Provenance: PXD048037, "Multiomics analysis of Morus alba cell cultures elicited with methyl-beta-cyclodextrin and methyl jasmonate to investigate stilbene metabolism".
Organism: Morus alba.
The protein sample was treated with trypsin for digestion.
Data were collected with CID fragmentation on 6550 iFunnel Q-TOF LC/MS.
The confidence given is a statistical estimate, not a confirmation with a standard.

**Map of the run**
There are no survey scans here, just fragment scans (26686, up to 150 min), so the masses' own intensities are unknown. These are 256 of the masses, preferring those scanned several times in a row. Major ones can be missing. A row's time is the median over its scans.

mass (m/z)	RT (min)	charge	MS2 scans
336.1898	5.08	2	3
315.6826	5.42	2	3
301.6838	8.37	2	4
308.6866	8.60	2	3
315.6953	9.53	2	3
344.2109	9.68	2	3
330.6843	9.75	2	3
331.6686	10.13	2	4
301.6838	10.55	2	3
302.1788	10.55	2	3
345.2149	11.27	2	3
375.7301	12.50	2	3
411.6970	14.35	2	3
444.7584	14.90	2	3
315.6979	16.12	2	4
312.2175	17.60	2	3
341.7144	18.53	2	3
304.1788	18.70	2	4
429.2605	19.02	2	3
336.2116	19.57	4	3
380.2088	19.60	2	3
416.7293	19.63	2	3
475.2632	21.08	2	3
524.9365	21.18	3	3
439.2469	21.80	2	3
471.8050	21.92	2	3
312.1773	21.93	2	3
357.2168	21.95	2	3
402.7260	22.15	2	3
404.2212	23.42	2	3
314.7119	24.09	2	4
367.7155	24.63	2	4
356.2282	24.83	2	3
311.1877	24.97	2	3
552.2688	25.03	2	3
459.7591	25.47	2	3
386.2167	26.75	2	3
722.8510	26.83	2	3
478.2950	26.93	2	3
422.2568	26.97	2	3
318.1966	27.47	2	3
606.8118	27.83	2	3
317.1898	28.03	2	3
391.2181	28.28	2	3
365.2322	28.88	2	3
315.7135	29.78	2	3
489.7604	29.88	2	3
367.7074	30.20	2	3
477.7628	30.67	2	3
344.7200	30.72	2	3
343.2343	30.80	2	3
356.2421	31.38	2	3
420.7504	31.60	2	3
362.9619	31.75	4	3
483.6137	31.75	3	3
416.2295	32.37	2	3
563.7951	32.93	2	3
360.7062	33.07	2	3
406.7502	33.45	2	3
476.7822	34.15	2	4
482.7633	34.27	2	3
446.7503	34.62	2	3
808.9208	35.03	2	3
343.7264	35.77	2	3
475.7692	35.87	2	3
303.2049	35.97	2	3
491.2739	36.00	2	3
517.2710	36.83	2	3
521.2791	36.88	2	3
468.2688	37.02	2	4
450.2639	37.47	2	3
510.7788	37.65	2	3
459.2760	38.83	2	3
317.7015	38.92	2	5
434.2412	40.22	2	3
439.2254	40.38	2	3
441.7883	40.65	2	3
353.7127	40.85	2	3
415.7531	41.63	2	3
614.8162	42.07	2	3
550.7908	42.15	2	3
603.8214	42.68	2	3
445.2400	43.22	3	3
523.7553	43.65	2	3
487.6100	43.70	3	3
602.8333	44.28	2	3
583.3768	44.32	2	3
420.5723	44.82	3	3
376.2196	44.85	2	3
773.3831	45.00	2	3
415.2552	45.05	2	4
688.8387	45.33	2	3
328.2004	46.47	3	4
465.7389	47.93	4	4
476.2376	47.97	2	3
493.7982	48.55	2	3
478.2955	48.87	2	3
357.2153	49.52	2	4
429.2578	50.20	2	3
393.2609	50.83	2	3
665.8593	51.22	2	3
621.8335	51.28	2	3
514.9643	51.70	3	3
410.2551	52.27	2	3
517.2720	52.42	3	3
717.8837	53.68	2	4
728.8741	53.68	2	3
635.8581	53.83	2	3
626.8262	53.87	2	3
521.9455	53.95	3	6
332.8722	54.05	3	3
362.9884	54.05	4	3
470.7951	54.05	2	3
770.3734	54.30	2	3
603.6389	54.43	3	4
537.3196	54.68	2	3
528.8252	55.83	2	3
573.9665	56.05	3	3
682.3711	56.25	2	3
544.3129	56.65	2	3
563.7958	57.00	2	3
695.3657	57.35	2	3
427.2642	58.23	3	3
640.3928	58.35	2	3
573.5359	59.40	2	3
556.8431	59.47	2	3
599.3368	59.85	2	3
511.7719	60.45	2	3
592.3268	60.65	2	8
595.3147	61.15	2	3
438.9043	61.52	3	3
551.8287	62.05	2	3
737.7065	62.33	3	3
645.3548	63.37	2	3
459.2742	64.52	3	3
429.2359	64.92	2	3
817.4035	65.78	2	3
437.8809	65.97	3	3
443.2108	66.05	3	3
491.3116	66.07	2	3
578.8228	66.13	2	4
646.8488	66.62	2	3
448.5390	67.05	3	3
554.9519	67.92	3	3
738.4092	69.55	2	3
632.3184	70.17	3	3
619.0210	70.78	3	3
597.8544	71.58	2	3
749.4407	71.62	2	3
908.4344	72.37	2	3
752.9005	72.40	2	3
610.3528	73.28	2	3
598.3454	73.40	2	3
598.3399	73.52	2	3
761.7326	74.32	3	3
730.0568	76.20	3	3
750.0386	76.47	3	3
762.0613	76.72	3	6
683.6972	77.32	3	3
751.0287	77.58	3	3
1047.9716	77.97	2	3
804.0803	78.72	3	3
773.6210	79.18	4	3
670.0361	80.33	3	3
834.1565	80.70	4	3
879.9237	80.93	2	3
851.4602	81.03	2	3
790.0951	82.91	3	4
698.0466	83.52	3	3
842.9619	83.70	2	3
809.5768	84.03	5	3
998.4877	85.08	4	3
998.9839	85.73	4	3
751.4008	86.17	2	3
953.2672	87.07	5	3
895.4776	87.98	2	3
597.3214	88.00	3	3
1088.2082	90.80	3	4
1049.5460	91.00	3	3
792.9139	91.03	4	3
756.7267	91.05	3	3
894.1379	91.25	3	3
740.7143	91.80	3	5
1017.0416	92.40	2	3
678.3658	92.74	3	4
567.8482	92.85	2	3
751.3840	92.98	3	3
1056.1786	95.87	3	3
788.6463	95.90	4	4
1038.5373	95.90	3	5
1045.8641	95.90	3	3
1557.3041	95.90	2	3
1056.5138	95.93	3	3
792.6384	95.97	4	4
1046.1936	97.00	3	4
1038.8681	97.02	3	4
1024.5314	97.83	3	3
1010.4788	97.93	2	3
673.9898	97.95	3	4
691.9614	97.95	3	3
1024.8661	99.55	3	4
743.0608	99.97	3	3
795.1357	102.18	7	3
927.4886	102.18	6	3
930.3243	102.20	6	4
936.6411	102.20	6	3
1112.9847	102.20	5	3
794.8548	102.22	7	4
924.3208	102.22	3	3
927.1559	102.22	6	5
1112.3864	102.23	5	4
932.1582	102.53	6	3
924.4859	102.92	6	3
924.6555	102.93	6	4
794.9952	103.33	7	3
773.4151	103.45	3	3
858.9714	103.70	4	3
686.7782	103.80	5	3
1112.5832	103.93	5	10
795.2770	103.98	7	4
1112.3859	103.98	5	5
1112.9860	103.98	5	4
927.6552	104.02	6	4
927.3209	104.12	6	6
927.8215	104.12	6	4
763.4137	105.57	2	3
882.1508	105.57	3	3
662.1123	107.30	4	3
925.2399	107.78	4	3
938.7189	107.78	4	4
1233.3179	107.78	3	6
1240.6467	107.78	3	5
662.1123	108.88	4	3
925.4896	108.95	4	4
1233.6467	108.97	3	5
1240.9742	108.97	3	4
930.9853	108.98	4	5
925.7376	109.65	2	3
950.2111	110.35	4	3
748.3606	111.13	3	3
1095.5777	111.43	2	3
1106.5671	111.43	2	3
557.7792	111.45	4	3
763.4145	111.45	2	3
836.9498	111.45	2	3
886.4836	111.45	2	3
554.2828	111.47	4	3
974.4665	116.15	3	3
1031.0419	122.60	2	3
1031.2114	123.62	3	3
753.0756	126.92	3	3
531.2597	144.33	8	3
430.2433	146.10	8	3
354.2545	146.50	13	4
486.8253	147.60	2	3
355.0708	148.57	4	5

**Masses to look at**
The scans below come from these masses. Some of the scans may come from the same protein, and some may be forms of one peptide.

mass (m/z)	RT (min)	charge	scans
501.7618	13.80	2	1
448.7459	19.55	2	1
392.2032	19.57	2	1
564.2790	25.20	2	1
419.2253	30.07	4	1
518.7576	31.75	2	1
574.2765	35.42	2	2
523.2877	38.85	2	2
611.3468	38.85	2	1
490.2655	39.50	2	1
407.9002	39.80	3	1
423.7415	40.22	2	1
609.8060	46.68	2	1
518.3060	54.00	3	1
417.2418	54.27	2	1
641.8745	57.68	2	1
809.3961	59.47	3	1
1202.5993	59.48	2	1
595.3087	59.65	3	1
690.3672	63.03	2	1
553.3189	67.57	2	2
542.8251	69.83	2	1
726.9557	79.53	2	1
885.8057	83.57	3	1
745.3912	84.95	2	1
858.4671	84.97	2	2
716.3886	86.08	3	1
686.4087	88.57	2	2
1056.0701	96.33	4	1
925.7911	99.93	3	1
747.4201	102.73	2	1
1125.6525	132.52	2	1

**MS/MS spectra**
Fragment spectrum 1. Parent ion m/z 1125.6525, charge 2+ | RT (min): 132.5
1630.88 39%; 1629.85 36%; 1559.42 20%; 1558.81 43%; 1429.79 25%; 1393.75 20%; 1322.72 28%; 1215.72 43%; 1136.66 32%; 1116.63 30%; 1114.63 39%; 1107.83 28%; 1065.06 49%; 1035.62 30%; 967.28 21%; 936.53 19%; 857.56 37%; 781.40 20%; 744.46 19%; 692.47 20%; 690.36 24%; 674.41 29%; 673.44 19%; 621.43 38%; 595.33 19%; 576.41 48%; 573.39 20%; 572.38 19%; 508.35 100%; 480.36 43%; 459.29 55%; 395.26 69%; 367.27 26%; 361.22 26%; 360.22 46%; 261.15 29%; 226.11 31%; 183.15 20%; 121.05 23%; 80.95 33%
Peak labels: -
Best candidate: not identified

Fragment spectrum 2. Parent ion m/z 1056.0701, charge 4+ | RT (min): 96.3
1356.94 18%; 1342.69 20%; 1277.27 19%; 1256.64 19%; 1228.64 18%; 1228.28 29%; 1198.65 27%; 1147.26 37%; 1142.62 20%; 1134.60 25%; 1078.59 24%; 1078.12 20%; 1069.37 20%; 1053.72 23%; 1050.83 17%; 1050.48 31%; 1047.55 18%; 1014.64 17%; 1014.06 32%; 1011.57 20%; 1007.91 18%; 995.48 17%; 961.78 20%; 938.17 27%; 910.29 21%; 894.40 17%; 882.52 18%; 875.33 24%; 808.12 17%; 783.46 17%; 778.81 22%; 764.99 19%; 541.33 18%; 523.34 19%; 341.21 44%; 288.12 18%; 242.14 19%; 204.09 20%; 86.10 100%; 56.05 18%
Peak labels: y19²⁺ (1014.06), y22²⁺ +LQQ (1198.65), y35³⁺ (1256.64), b3 +IAG (242.14), b4 +V (341.21), b6 +LS (541.33), b8 +LE (783.46), b9 +V (882.52), b10 +E (1011.57), imm. L/I (86.10)
Best candidate: IAGVLSLEVEDGNLQSEALQQTGSQLAMHVVAAKPQFLTK
Assignment confidence: 60%
Next best: none

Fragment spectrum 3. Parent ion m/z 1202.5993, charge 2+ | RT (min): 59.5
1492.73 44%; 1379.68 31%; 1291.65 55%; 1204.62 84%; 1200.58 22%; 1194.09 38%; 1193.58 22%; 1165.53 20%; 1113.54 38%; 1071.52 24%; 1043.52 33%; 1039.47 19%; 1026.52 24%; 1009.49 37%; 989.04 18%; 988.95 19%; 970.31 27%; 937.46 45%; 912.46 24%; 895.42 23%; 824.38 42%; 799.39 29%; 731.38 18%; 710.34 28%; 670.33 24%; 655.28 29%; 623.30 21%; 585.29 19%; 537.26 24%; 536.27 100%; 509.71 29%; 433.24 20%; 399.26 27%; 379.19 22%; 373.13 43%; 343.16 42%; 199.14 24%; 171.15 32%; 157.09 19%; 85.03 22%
Peak labels: y4 (536.27), y5 +S (623.30), y6 +S (710.34), y7 +N (824.38), y8 +I (937.46), y11 +PGL (1204.62), y12 +S (1291.65), y14 +NS (1492.73), b2 +VV (199.14), b6 (670.33), b7 +E (799.39), b8 +L (912.46), b9 +N (1026.52), b10 +S (1113.54), b11 +S (1200.58), b9-NH3 (1009.49), a2 (171.15), precursor-H2O²⁺ (1193.58), precursor-NH3²⁺ (1194.09), internal NEE (373.13)
Best candidate: VVEVNEELNSSPGLINSSPYEK
Assignment confidence: 99%
Next best: none

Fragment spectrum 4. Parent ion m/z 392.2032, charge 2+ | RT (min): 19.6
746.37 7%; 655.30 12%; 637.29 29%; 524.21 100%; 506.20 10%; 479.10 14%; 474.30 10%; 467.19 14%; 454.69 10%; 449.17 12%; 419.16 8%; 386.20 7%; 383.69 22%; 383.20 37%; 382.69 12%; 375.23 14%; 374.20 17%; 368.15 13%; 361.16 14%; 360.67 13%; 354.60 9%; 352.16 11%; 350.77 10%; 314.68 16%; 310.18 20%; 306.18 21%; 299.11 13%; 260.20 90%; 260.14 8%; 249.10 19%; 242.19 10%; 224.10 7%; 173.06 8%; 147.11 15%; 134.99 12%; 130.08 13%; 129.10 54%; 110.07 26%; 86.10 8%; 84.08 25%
Peak labels: y1 +K (147.11), y2 +I (260.20), y3 +D (375.23), y4 +V (474.30), y5²⁺ +H (306.18), b2 +GD (173.06), b5 +HVD (524.21), b6 +I (637.29), y1-H2O (129.10), y1-NH3 (130.08), b5-H2O (506.20), precursor-H2O²⁺ (383.20), precursor-NH3²⁺ (383.69), internal DHVD (467.19), imm. L/I (86.10), imm. H (110.07)
Best candidate: GDHVDIK
Assignment confidence: 98%
Next best: none

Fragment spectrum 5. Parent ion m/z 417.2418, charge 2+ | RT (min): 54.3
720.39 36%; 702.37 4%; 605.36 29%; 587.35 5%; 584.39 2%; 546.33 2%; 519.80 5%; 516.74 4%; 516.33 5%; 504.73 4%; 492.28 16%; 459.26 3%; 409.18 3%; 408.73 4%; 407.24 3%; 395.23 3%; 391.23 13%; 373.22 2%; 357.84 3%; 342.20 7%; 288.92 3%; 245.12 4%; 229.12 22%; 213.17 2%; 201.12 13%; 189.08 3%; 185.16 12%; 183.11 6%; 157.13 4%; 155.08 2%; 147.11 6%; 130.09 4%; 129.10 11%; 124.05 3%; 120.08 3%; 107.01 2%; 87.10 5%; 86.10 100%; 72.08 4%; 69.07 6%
Peak labels: y3 +PFK (391.23), y4 +T (492.28), y5 +L (605.36), y6 +D (720.39), b2 +ID (229.12), b3 +L (342.20), y1-H2O (129.10), y1-NH3 (130.09), y3-H2O (373.22), y5-H2O (587.35), y6-H2O (702.37), a2 (201.12), precursor-NH3²⁺ (408.73), internal LTPF (459.26), imm. L/I (86.10)
Best candidate: IDLTPFK
Assignment confidence: 98%
Next best: none

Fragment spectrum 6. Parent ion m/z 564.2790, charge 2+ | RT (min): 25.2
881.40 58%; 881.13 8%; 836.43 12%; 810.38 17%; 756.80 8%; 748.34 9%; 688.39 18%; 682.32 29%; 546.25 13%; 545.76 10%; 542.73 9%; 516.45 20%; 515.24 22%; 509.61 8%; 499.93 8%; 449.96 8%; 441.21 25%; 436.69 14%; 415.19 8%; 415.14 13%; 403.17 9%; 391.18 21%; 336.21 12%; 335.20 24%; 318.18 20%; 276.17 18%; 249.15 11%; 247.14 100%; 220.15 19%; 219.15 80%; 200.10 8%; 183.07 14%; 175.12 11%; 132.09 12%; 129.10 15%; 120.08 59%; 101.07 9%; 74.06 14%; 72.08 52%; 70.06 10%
Peak labels: y1 +R (175.12), y2 +T (276.17), y6 (682.32), y7 +Q (810.38), y8 +A (881.40), y8²⁺ (441.21), b2 +FV (247.14), b3 +A (318.18), a2 (219.15), imm. V (72.08), imm. T (74.06), imm. Q (101.07)
Best candidate: FVAQGAYDTR
Assignment confidence: 99%
Next best: none

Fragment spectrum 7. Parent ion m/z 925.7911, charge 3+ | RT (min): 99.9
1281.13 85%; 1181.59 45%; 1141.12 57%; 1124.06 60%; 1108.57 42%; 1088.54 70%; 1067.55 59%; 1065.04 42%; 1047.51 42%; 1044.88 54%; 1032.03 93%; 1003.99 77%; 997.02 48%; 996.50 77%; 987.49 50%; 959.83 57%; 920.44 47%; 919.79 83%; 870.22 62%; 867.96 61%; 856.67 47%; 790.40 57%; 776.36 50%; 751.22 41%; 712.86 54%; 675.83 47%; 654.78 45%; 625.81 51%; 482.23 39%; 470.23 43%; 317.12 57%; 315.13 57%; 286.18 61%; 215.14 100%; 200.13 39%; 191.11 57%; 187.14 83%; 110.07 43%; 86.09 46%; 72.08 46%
Peak labels: y21²⁺ (1088.54), y22²⁺ +A (1124.06), y25²⁺ +AEN (1281.13), b3 +TLA (286.18), precursor-H2O³⁺ (919.79), imm. L/I (86.09), imm. H (110.07)
Best candidate: TLAENAGLNAMEIISSLYAEHASGNAK
Assignment confidence: 60%
Next best: none

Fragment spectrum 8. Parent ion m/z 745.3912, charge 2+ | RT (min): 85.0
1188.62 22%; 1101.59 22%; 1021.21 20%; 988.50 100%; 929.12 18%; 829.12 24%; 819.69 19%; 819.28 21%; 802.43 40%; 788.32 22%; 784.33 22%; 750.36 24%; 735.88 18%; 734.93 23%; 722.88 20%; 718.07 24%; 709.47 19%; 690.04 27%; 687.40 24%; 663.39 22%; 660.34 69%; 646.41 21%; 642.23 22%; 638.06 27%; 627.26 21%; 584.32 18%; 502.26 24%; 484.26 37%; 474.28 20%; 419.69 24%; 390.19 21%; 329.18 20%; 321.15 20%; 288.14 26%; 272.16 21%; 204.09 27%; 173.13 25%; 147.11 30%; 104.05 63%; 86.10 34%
Peak labels: y1 +K (147.11), y6 (687.40), y7 +D (802.43), y8 +W (988.50), y9 +I (1101.59), y10 +S (1188.62), y11²⁺ +M (660.34), b5 (502.26), b5-H2O (484.26), imm. L/I (86.10), imm. M (104.05)
Best candidate: GIMSIWDQADLIK
Assignment confidence: 99%
Next best: none

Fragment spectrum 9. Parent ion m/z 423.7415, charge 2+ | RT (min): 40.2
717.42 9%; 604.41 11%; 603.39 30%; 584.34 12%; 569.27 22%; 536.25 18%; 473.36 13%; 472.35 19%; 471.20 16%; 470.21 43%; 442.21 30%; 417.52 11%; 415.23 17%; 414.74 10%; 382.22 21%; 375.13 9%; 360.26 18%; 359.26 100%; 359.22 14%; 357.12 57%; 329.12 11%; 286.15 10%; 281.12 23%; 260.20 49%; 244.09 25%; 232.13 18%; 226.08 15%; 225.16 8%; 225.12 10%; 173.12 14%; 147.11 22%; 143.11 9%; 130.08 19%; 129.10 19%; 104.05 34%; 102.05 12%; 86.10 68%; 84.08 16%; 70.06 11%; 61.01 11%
Peak labels: y1 +K (147.11), y2 +L (260.20), y3 +V (359.26), y4 +I (472.35), y5 +M (603.39), y6²⁺ +N (359.22), b3 +ENM (375.13), y1-H2O (129.10), y1-NH3 (130.08), b2-H2O (226.08), b3-H2O (357.12), b4-H2O (470.21), b5-H2O (569.27), a1 (102.05), imm. L/I (86.10), imm. M (104.05)
Best candidate: ENMIVLK
Assignment confidence: 99%
Next best: none

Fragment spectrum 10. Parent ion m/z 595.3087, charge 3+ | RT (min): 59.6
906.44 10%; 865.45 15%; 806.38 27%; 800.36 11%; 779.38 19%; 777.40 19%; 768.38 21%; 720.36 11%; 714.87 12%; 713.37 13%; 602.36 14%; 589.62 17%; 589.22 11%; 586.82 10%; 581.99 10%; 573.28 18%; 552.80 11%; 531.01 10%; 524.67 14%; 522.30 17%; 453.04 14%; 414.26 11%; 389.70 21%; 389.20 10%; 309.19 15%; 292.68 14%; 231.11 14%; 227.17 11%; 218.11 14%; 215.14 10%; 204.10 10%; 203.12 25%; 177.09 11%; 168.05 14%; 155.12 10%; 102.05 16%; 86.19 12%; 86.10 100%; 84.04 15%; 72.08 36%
Peak labels: -
Best candidate: unknown

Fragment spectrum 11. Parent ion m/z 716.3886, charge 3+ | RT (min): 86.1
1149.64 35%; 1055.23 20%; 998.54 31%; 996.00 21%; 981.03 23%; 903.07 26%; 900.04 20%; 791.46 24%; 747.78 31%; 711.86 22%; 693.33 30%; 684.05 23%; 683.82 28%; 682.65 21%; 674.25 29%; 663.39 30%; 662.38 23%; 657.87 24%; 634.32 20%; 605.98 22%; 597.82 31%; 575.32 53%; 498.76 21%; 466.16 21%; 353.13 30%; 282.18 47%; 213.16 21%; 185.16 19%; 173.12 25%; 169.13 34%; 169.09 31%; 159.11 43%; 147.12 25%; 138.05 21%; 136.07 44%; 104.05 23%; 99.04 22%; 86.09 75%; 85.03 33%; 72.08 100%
Peak labels: y1 +K (147.12), y6 (662.38), y10 (1149.64), y10²⁺ (575.32), y17²⁺ (981.03), b9 (998.54), b11²⁺ +PV (597.82), b2-H2O (169.09), b3-H2O (282.18), a2 (159.11), imm. V (72.08), imm. L/I (86.09), imm. M (104.05), imm. Y (136.07)
Best candidate: VSLLEYHGVPVYQSLAMLK
Assignment confidence: 90%
Next best: none

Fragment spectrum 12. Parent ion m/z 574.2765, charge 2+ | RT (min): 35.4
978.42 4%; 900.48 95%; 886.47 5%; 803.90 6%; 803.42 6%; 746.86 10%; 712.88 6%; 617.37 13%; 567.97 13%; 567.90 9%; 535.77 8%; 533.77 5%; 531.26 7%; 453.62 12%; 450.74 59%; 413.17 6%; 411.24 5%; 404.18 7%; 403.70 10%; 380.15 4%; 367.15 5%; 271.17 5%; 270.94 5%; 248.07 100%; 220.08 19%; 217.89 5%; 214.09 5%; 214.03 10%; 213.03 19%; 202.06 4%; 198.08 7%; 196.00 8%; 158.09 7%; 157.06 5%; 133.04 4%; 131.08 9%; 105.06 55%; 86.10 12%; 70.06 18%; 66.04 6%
Peak labels: y5 (617.37), y7 +DA (803.42), y8 +P (900.48), y8²⁺ (450.74), b2 +SC(cam) (248.07), a2 (220.08), internal PDAE (413.17), imm. P (70.06), imm. L/I (86.10)
Best candidate: SC(cam)PDAESIIR
Assignment confidence: 90%
Next best: none

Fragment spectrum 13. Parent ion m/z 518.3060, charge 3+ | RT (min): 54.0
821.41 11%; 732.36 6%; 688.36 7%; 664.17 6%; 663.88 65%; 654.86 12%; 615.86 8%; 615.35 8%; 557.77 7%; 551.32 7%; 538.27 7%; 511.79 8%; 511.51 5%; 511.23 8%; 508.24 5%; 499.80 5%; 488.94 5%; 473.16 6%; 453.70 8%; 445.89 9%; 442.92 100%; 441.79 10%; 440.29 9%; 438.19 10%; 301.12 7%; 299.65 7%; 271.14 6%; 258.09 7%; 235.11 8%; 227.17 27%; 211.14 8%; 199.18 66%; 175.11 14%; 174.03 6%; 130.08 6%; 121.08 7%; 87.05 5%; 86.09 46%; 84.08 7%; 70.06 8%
Peak labels: y10²⁺ (551.32), y12²⁺ +GA (615.35), y13²⁺ +P (663.88), y13³⁺ (442.92), b2 +IL (227.17), y13-H2O²⁺ (654.86), a2 (199.18), internal LP (211.14), internal GAAA (271.14), imm. P (70.06), imm. L/I (86.09), y12²⁺ 13C (615.86)
Best candidate: ILPGAAATEIELAKR
Assignment confidence: 60%
Next best: none

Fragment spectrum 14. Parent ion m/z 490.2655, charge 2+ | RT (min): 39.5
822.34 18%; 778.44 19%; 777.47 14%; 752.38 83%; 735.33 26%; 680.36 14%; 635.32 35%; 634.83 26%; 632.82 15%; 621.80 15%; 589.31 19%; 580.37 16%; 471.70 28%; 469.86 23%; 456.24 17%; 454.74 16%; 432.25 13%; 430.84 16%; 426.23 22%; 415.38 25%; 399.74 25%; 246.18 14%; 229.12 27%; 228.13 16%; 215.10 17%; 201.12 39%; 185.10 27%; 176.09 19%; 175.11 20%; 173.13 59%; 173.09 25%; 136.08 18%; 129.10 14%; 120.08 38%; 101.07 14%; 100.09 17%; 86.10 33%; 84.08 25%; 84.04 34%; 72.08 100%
Peak labels: y2 +VK (246.18), y5 +DID (589.31), y6 +Y (752.38), y7²⁺ +V (426.23), y8²⁺ +G (454.74), b3 +AGV (228.13), y1-H2O (129.10), a2 (101.07), imm. V (72.08), imm. K-NH3 (84.08), imm. L/I (86.10), imm. Y (136.08)
Best candidate: AGVYDIDVK
Assignment confidence: 60%
Next best: none

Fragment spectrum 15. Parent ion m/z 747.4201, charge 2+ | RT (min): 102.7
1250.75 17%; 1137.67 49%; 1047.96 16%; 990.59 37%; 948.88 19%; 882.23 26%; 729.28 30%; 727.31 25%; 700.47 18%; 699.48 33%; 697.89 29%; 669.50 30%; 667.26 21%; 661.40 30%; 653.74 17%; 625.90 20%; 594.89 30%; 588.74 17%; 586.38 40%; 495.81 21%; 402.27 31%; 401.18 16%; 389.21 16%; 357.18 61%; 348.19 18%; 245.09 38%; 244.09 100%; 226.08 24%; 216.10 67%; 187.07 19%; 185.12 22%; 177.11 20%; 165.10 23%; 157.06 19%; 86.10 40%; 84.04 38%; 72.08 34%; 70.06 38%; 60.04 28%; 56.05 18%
Peak labels: y4 (402.27), y6 +AL (586.38), y7 +L (699.48), y9 +QY (990.59), y9²⁺ (495.81), y10 +F (1137.67), y11 +I (1250.75), b2 +NE (244.09), b3 +I (357.18), b2-H2O (226.08), a2 (216.10), internal YLA (348.19), imm. L/I (86.10)
Best candidate: NEIFQYLALALAK
Assignment confidence: 99%
Next best: none

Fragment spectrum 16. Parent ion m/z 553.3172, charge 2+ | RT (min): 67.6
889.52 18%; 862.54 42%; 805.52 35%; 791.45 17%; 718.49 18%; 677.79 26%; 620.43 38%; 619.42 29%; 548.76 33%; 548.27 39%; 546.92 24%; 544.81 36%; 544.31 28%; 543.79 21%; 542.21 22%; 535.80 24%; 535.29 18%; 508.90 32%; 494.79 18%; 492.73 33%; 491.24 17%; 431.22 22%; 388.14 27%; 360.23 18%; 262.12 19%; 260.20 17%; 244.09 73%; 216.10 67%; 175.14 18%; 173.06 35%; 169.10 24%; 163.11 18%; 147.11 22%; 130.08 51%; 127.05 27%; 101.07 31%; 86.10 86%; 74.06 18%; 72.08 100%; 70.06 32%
Peak labels: -
Best candidate: no peptide assigned

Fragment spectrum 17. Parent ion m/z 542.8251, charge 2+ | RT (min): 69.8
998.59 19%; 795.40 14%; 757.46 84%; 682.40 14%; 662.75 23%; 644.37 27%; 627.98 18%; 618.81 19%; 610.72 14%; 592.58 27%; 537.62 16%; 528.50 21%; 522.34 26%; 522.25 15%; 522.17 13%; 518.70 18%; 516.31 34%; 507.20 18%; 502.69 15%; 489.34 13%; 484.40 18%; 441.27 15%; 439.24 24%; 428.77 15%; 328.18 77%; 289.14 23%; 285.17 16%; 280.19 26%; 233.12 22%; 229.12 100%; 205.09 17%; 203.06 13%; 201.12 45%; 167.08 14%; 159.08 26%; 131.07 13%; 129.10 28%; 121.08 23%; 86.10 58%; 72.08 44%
Peak labels: y4 (516.31), y5 +Q (644.37), y6 +L (757.46), y7²⁺ +V (428.77), b2 +DL (229.12), b3 +V (328.18), b4 +L (441.27), b6 +QL (682.40), a2 (201.12), imm. V (72.08), imm. L/I (86.10)
Best candidate: DLVLQLVER
Assignment confidence: 98%
Next best: none

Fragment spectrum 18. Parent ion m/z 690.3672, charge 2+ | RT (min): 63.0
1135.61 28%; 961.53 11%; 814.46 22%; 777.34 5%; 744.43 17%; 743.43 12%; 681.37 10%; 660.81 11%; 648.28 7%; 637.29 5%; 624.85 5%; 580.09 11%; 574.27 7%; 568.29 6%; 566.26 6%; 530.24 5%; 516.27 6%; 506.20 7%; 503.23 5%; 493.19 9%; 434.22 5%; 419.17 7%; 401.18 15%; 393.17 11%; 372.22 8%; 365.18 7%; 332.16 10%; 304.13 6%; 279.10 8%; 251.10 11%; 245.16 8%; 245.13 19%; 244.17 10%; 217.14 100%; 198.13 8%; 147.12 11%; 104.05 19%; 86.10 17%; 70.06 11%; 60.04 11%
Peak labels: y4 (434.22), y7 +PVI (743.43), y7²⁺ (372.22), y8 +A (814.46), y9 +F (961.53), y11 +SS (1135.61), y12²⁺ +L (624.85), b2 +ML (245.13), b3 +S (332.16), b5 +SF (566.26), y10-NH3²⁺ (516.27), b4-H2O (401.18), a2 (217.14), precursor-H2O²⁺ (681.37), imm. S (60.04), imm. P (70.06), imm. L/I (86.10), imm. M (104.05)
Best candidate: MLSSFAPVISAEK
Assignment confidence: 99%
Next best: none

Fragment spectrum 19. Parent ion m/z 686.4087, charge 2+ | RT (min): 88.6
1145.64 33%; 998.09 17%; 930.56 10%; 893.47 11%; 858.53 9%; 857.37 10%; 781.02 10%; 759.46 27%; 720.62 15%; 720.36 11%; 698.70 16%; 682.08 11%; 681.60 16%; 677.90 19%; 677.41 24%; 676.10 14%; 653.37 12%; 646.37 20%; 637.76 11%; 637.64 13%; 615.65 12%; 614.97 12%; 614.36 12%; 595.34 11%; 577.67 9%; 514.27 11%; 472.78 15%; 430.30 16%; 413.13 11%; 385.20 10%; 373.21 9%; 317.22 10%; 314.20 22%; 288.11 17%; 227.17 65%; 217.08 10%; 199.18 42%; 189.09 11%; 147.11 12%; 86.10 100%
Peak labels: y3 +IGK (317.22), y4 +I (430.30), y6 +ES (646.37), y7 +L (759.46), y8 +V (858.53), y11 +SEA (1145.64), b2 +LL (227.17), b6-H2O (595.34), a2 (199.18), precursor-H2O²⁺ (677.41), precursor-NH3²⁺ (677.90), internal SE (217.08), imm. L/I (86.10)
Best candidate: LLSEAVLESIIGK
Assignment confidence: 99%
Next best: none

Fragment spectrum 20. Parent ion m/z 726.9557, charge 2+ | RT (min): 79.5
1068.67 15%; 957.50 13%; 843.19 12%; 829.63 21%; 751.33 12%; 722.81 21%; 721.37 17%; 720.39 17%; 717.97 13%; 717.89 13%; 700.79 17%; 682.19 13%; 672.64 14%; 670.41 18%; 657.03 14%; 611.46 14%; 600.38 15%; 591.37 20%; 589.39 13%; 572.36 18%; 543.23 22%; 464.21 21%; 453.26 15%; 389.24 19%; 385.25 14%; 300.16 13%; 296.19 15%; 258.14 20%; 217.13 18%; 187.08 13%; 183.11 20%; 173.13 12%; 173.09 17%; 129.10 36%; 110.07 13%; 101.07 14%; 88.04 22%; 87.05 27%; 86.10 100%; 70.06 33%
Peak labels: y3 +LEK (389.24), y9 (1068.67), y10²⁺ +I (591.37), y12²⁺ +SA (670.41), b4 (385.25), b11²⁺ (589.39), y1-H2O (129.10), y2-H2O (258.14), b2-H2O (183.11), a2 (173.13), imm. P (70.06), imm. L/I (86.10), imm. D (88.04)
Best candidate: ISAIKDIIPLLEK
Assignment confidence: 90%
Next best: none

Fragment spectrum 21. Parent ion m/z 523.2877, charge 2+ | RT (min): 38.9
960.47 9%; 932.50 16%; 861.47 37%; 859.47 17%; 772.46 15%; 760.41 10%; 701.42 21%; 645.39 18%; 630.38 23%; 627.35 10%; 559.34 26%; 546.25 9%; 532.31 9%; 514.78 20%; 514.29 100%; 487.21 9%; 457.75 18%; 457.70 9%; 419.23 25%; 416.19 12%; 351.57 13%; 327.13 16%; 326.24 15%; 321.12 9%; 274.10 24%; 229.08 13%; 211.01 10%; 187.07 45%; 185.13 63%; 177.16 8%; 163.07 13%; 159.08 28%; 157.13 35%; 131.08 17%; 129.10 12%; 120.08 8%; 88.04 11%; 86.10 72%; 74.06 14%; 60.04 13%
Peak labels: y5 (559.34), y6 +A (630.38), y7 +A (701.42), y8 +A (772.46), y9 +S (859.47), b2 +DA (187.07), b3 +S (274.10), b5 +AA (416.19), b6 +A (487.21), y1-H2O (129.10), b4-H2O (327.13), a2 (159.08), imm. S (60.04), imm. L/I (86.10)
Best candidate: DASAAAGLLEK
Assignment confidence: 90%
Next best: none

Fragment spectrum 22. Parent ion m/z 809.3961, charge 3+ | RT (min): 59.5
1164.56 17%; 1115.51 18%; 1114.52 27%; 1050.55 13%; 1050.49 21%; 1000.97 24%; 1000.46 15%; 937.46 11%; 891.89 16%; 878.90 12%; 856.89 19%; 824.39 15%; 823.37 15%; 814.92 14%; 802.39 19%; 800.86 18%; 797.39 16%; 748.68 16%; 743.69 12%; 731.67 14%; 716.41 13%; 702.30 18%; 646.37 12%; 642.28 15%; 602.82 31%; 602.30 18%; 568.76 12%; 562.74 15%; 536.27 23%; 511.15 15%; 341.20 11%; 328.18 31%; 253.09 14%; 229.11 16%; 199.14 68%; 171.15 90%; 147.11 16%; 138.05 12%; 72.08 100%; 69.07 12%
Peak labels: y4 (536.27), y7 +NSS (824.39), y8 +I (937.46), y9 +L (1050.55), y11²⁺ +PG (602.82), y18²⁺ (1000.46), y20²⁺ +EV (1114.52), b2 +VV (199.14), b3 +E (328.18), a2 (171.15), imm. V (72.08)
Best candidate: VVEVNEELNSSPGLINSSPYEK + a sodium ion in place of a proton (+21.982 Da) (site open)
Assignment confidence: 40%
Next best: none

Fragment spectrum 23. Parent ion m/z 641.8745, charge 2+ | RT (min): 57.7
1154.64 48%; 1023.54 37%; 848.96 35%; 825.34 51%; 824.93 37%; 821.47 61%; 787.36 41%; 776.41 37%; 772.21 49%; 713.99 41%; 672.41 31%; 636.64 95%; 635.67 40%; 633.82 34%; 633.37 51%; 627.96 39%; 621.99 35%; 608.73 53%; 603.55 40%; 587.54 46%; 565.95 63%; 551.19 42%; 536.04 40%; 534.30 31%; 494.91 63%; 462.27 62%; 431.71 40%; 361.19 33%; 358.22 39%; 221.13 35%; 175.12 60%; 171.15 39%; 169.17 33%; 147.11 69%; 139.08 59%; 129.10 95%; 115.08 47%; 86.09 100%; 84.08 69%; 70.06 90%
Peak labels: y1 +K (147.11), y7 (821.47), y10 +GYI (1154.64), b4 (462.27), b6 +PL (672.41), b9 +STY (1023.54), imm. P (70.06), imm. K-NH3 (84.08)
Best candidate: KGYIPLSTYLK
Assignment confidence: 90%
Next best: none

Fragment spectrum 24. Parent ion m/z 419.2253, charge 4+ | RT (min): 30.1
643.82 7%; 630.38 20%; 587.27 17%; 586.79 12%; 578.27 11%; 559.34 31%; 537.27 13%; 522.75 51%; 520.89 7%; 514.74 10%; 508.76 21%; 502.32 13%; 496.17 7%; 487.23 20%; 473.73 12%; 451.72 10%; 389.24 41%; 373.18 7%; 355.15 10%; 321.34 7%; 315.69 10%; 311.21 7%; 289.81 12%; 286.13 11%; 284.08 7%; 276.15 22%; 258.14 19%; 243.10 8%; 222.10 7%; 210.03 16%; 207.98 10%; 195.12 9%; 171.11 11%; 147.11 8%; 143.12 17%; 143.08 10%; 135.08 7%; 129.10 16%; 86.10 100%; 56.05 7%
Peak labels: y1 +K (147.11), y2 +E (276.15), y3 +L (389.24), y4 +L (502.32), y5 +G (559.34), y6 +A (630.38), y6²⁺ (315.69), b2 +KE (258.14), b8²⁺ (451.72), b9²⁺ +A (487.23), b10²⁺ +A (522.75), b12²⁺ +AG (586.79), y1-H2O (129.10), b12-NH3²⁺ (578.27), internal AA (143.08), internal GL-CO (143.12), internal GL (171.11), imm. L/I (86.10)
Best candidate: KEENKDASAAAGLLEK
Assignment confidence: 99%
Next best: none

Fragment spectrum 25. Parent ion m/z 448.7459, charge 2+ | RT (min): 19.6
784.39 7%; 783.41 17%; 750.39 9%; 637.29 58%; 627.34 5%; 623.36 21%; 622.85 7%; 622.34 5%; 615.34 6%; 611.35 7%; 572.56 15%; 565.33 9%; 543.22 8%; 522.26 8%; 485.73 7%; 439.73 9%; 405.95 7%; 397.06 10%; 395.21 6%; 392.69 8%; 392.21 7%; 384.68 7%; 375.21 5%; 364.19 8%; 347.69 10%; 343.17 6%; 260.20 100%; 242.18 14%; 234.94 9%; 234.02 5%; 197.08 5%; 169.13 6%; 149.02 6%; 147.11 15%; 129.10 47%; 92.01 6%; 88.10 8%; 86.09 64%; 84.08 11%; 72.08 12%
Compared with scan 4, the neutral mass is about 113.09 Da heavier. Shared peaks include that scan's y1 and y2. Shifted by that mass: that scan's b5 to 637.29 (b6 here), b6 to 750.39 (b7 here).
Peak labels: y1 +K (147.11), y2 +I (260.20), y5 +HVD (611.35), y7 +GD (783.41), y7²⁺ (392.21), b5 (522.26), b6 +D (637.29), b7 +I (750.39), precursor-H2O²⁺ (439.73), imm. V (72.08), imm. K-NH3 (84.08), imm. L/I (86.09)
Best candidate: IGDHVDIK
Assignment confidence: 99%
Next best: none

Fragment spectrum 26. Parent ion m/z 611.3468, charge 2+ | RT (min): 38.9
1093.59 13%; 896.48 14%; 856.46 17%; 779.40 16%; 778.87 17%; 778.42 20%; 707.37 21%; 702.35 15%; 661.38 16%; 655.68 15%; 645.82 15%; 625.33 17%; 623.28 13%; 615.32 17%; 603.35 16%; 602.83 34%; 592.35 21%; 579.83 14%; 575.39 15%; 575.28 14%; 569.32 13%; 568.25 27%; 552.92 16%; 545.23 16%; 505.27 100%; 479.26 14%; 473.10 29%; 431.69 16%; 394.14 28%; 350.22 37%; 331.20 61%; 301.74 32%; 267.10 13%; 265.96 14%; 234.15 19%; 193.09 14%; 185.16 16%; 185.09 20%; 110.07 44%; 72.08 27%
Peak labels: y2 +SK (234.15), y3 +P (331.20), y9²⁺ (505.27), b3 +VLH (350.22), b4 +E (479.26), b5 +L (592.35), b6 +D (707.37), b7 +A (778.42), a2 (185.16), precursor-NH3²⁺ (602.83), imm. V (72.08), imm. H (110.07)
Best candidate: VLHELDALPSK
Assignment confidence: 99%
Next best: none

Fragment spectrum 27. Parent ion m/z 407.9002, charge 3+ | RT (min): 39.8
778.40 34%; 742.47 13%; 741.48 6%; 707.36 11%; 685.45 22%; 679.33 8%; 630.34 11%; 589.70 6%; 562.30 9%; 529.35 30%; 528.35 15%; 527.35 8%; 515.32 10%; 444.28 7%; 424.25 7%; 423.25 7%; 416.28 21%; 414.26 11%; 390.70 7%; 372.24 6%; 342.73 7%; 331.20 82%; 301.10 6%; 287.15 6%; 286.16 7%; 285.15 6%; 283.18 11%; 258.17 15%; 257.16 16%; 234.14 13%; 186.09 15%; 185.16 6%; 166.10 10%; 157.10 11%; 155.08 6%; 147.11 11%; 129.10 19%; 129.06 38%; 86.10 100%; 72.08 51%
The same neutral mass as scan 26, in a different charge state. Recurring here: scan 26's b6, b7, y2 and y3.
Peak labels: y1 +K (147.11), y2 +S (234.14), y3 +P (331.20), y3²⁺ (166.10), y4 +L (444.28), y5 +A (515.32), y6 +D (630.34), b6 (707.36), b7 +A (778.40), y1-H2O (129.10), y3-H2O²⁺ (157.10), a2 (185.16), imm. V (72.08), imm. L/I (86.10)
Best candidate: VLHELDALPSK
Assignment confidence: 99%
Next best: none

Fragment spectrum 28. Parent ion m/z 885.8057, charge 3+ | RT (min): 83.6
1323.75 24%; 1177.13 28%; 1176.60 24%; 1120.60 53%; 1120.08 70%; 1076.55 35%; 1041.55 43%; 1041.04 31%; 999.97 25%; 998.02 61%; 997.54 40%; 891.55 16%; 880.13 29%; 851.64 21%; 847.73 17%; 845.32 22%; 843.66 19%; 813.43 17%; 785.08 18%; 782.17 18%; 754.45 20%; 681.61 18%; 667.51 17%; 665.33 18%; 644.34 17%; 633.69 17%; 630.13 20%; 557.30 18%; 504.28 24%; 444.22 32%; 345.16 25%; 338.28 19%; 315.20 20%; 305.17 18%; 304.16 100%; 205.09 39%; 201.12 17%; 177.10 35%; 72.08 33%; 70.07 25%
Peak labels: y19²⁺ (997.54), y20²⁺ +S (1041.04), y21²⁺ +A (1076.55), y22²⁺ +S (1120.08), y23²⁺ +I (1176.60), b2 +GF (205.09), b3 +V (304.16), b5 +IS (504.28), b6-H2O (557.30), b7-H2O (644.34), a2 (177.10), precursor-NH3³⁺ (880.13), imm. P (70.07), imm. V (72.08), y20²⁺ 13C (1041.55)
Best candidate: GFVISASPNGVLSTYLHTSPQPGLGR
Assignment confidence: 60%
Next best: none

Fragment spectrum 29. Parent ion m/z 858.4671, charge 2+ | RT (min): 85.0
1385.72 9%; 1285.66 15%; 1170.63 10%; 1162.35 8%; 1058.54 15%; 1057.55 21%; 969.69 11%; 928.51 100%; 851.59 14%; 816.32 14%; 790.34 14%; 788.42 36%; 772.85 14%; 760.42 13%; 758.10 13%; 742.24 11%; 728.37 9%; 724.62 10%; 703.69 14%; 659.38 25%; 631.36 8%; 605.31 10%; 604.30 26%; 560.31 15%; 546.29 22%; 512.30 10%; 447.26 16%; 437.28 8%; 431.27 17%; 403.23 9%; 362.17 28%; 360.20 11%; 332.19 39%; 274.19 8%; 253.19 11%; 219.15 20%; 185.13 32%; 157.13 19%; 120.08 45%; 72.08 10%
Peak labels: y2 +VR (274.19), y3 +E (403.23), y8 (928.51), y9 +E (1057.55), y10 +L (1170.63), y11 +D (1285.66), b2 +AI (185.13), b3 +F (332.19), b4 +V (431.27), b5 +D (546.29), b6 +L (659.38), b7 +E (788.42), a2 (157.13), a7 (760.42), internal FVD (362.17), imm. V (72.08), imm. F (120.08)
Best candidate: AIFVDLEPTVIDEVR
Assignment confidence: 99%
Next best: none

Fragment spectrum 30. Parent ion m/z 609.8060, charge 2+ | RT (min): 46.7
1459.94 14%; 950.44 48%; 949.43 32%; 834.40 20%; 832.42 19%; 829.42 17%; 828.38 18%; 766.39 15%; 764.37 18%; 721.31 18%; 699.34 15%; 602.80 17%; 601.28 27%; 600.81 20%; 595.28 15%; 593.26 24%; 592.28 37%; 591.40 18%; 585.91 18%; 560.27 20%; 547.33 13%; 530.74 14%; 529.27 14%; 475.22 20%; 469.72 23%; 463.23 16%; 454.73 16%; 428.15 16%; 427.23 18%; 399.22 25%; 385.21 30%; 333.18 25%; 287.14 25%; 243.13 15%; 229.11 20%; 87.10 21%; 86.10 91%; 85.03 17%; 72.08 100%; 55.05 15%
Peak labels: y4 (463.23), y5 +E (592.28), y6 +E (721.31), y7 +L (834.40), y8 +D (949.43), y8²⁺ (475.22), y10²⁺ +GI (560.27), b4 (385.21), precursor-H2O²⁺ (600.81), internal LE (243.13), imm. V (72.08), imm. L/I (86.10)
Best candidate: VGIDLEEGVC(cam)K
Assignment confidence: 99%
Next best: none

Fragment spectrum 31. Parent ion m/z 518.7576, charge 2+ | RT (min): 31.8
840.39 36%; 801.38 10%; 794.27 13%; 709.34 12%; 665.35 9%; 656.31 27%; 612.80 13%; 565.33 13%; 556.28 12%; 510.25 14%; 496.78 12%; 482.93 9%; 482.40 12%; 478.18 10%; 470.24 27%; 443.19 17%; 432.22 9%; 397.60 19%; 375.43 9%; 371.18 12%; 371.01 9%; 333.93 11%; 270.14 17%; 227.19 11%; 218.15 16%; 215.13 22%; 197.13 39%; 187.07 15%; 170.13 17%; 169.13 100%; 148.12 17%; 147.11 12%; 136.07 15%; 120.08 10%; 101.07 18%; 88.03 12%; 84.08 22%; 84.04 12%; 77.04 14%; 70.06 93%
Peak labels: y1 +K (147.11), y2 +A (218.15), y6 (709.34), y7 +M (840.39), y8²⁺ +V (470.24), b2 +PV (197.13), b4 +MD (443.19), a2 (169.13), precursor-NH3²⁺ (510.25), imm. P (70.06), imm. Q (101.07), imm. F (120.08)
Best candidate: PVMDQTFAK
Assignment confidence: 98%
Next best: none

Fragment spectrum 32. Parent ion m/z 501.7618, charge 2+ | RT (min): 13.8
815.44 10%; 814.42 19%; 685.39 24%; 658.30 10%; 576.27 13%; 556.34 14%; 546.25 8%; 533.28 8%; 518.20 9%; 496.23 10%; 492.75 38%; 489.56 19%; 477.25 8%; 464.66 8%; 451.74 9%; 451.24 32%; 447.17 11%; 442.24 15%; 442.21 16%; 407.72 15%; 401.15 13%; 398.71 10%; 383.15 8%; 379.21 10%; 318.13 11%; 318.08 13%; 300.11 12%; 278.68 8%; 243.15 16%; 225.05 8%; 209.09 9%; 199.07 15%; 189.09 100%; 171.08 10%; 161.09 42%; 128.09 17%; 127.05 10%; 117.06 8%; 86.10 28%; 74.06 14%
Peak labels: y5²⁺ (243.15), y6 +A (556.34), y7 +E (685.39), y8 +E (814.42), y8²⁺ (407.72), y9²⁺ +S (451.24), b2 +TS (189.09), b3 +E (318.13), b4 +E (447.17), y8-H2O²⁺ (398.71), y9-H2O²⁺ (442.24), b3-H2O (300.11), a1 (74.06), a2 (161.09), precursor-H2O²⁺ (492.75)
Best candidate: TSEEAPAVAK
Assignment confidence: 95%
Next best: none

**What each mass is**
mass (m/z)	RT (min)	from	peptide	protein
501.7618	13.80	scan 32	TSEEAPAVAK	Ran-binding protein 1-b-like protein (W9RUR3)
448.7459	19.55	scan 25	IGDHVDIK	60S ribosomal protein L21-2 (W9RQ16)
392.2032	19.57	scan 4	GDHVDIK	60S ribosomal protein L21-2 (W9RQ16)
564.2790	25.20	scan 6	FVAQGAYDTR	V-type proton ATPase subunit (W9QL95)
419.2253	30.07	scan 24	KEENKDASAAAGLLEK	Ran-binding protein 1-b-like protein (W9RUR3)
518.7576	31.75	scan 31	PVMDQTFAK	Peroxidase (W9SM58)
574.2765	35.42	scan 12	SC(cam)PDAESIIR	Peroxidase (W9SM58)
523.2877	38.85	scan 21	DASAAAGLLEK	Ran-binding protein 1-b-like protein (W9RUR3)
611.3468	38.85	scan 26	VLHELDALPSK	Glutamate decarboxylase (W9REF8)
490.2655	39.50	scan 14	AGVYDIDVK (uncertain)	Late embryogenesis abundant protein LEA-2 subgroup domain-containing protein (W9SE39), if the peptide is right
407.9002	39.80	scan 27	VLHELDALPSK	Glutamate decarboxylase (W9REF8)
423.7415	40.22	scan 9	ENMIVLK	Glutamate decarboxylase (W9REF8)
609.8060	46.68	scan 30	VGIDLEEGVC(cam)K	CCT-theta (W9RAQ1)
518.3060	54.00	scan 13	ILPGAAATEIELAKR (uncertain)	CCT-theta (W9RAQ1), if the peptide is right
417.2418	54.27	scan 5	IDLTPFK	Plastid-lipid-associated protein (W9R965)
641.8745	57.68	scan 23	KGYIPLSTYLK	60S ribosomal protein L21-2 (W9RQ16)
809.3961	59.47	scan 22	VVEVNEELNSSPGLINSSPYEK, carrying a sodium ion in place of a proton (+21.982 Da) at an undetermined site (only a guess)	Glycine cleavage system H protein (W9RF35), if the peptide is right
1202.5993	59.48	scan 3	VVEVNEELNSSPGLINSSPYEK	Glycine cleavage system H protein (W9RF35)
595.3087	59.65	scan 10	unassigned	-
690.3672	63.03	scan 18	MLSSFAPVISAEK	a variant or close relative of Tubulin alpha chain (W9RQM0)
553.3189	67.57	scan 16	unassigned	-
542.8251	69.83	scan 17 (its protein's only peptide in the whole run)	DLVLQLVER	Transmembrane protein (W9RH39) (rests on one peptide)
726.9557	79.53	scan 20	ISAIKDIIPLLEK	RuBisCO large subunit-binding protein subunit alpha (W9SAI5)
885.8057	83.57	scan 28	GFVISASPNGVLSTYLHTSPQPGLGR (uncertain)	EFTS, if the peptide is right
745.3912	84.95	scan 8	GIMSIWDQADLIK	fructokinase (W9SXQ4)
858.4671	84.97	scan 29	AIFVDLEPTVIDEVR	Tubulin alpha chain (W9RQM0)
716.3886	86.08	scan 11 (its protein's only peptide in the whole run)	VSLLEYHGVPVYQSLAMLK	FAS1 domain-containing protein (W9QFK5) (rests on one peptide)
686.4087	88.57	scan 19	LLSEAVLESIIGK	CHI
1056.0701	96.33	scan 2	IAGVLSLEVEDGNLQSEALQQTGSQLAMHVVAAKPQFLTK (uncertain)	EFTS, if the peptide is right
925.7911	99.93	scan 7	TLAENAGLNAMEIISSLYAEHASGNAK (uncertain)	CCT-theta (W9RAQ1), if the peptide is right
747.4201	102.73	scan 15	NEIFQYLALALAK	EFTS
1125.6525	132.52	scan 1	unassigned	-

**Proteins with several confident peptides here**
- Scans 4, 23 and 25: 3 peptides of 60S ribosomal protein L21-2 (L484_007317, W9RQ16, Morus notabilis). These scans cover residues 22-32 and 36-43 of its 164 residues.
- Scans 9, 26 and 27: 2 peptides of Glutamate decarboxylase (L484_007798, W9REF8, Morus notabilis). These scans cover residues 212-218 and 303-313 of its 364 residues.
- Scans 12 and 31: 2 peptides of Peroxidase (L484_001961, W9SM58, Morus notabilis). These scans cover residues 44-53 and 225-233 of its 350 residues.
- Scans 18 and 29: 2 peptides of Tubulin alpha chain (L484_007755, W9RQM0, Morus notabilis) or of its close relatives.
- Scans 21, 24 and 32: 3 peptides of Ran-binding protein 1-b-like protein (L484_007590, W9RUR3, Morus notabilis). These scans cover residues 161-176 and 188-197 of its 222 residues.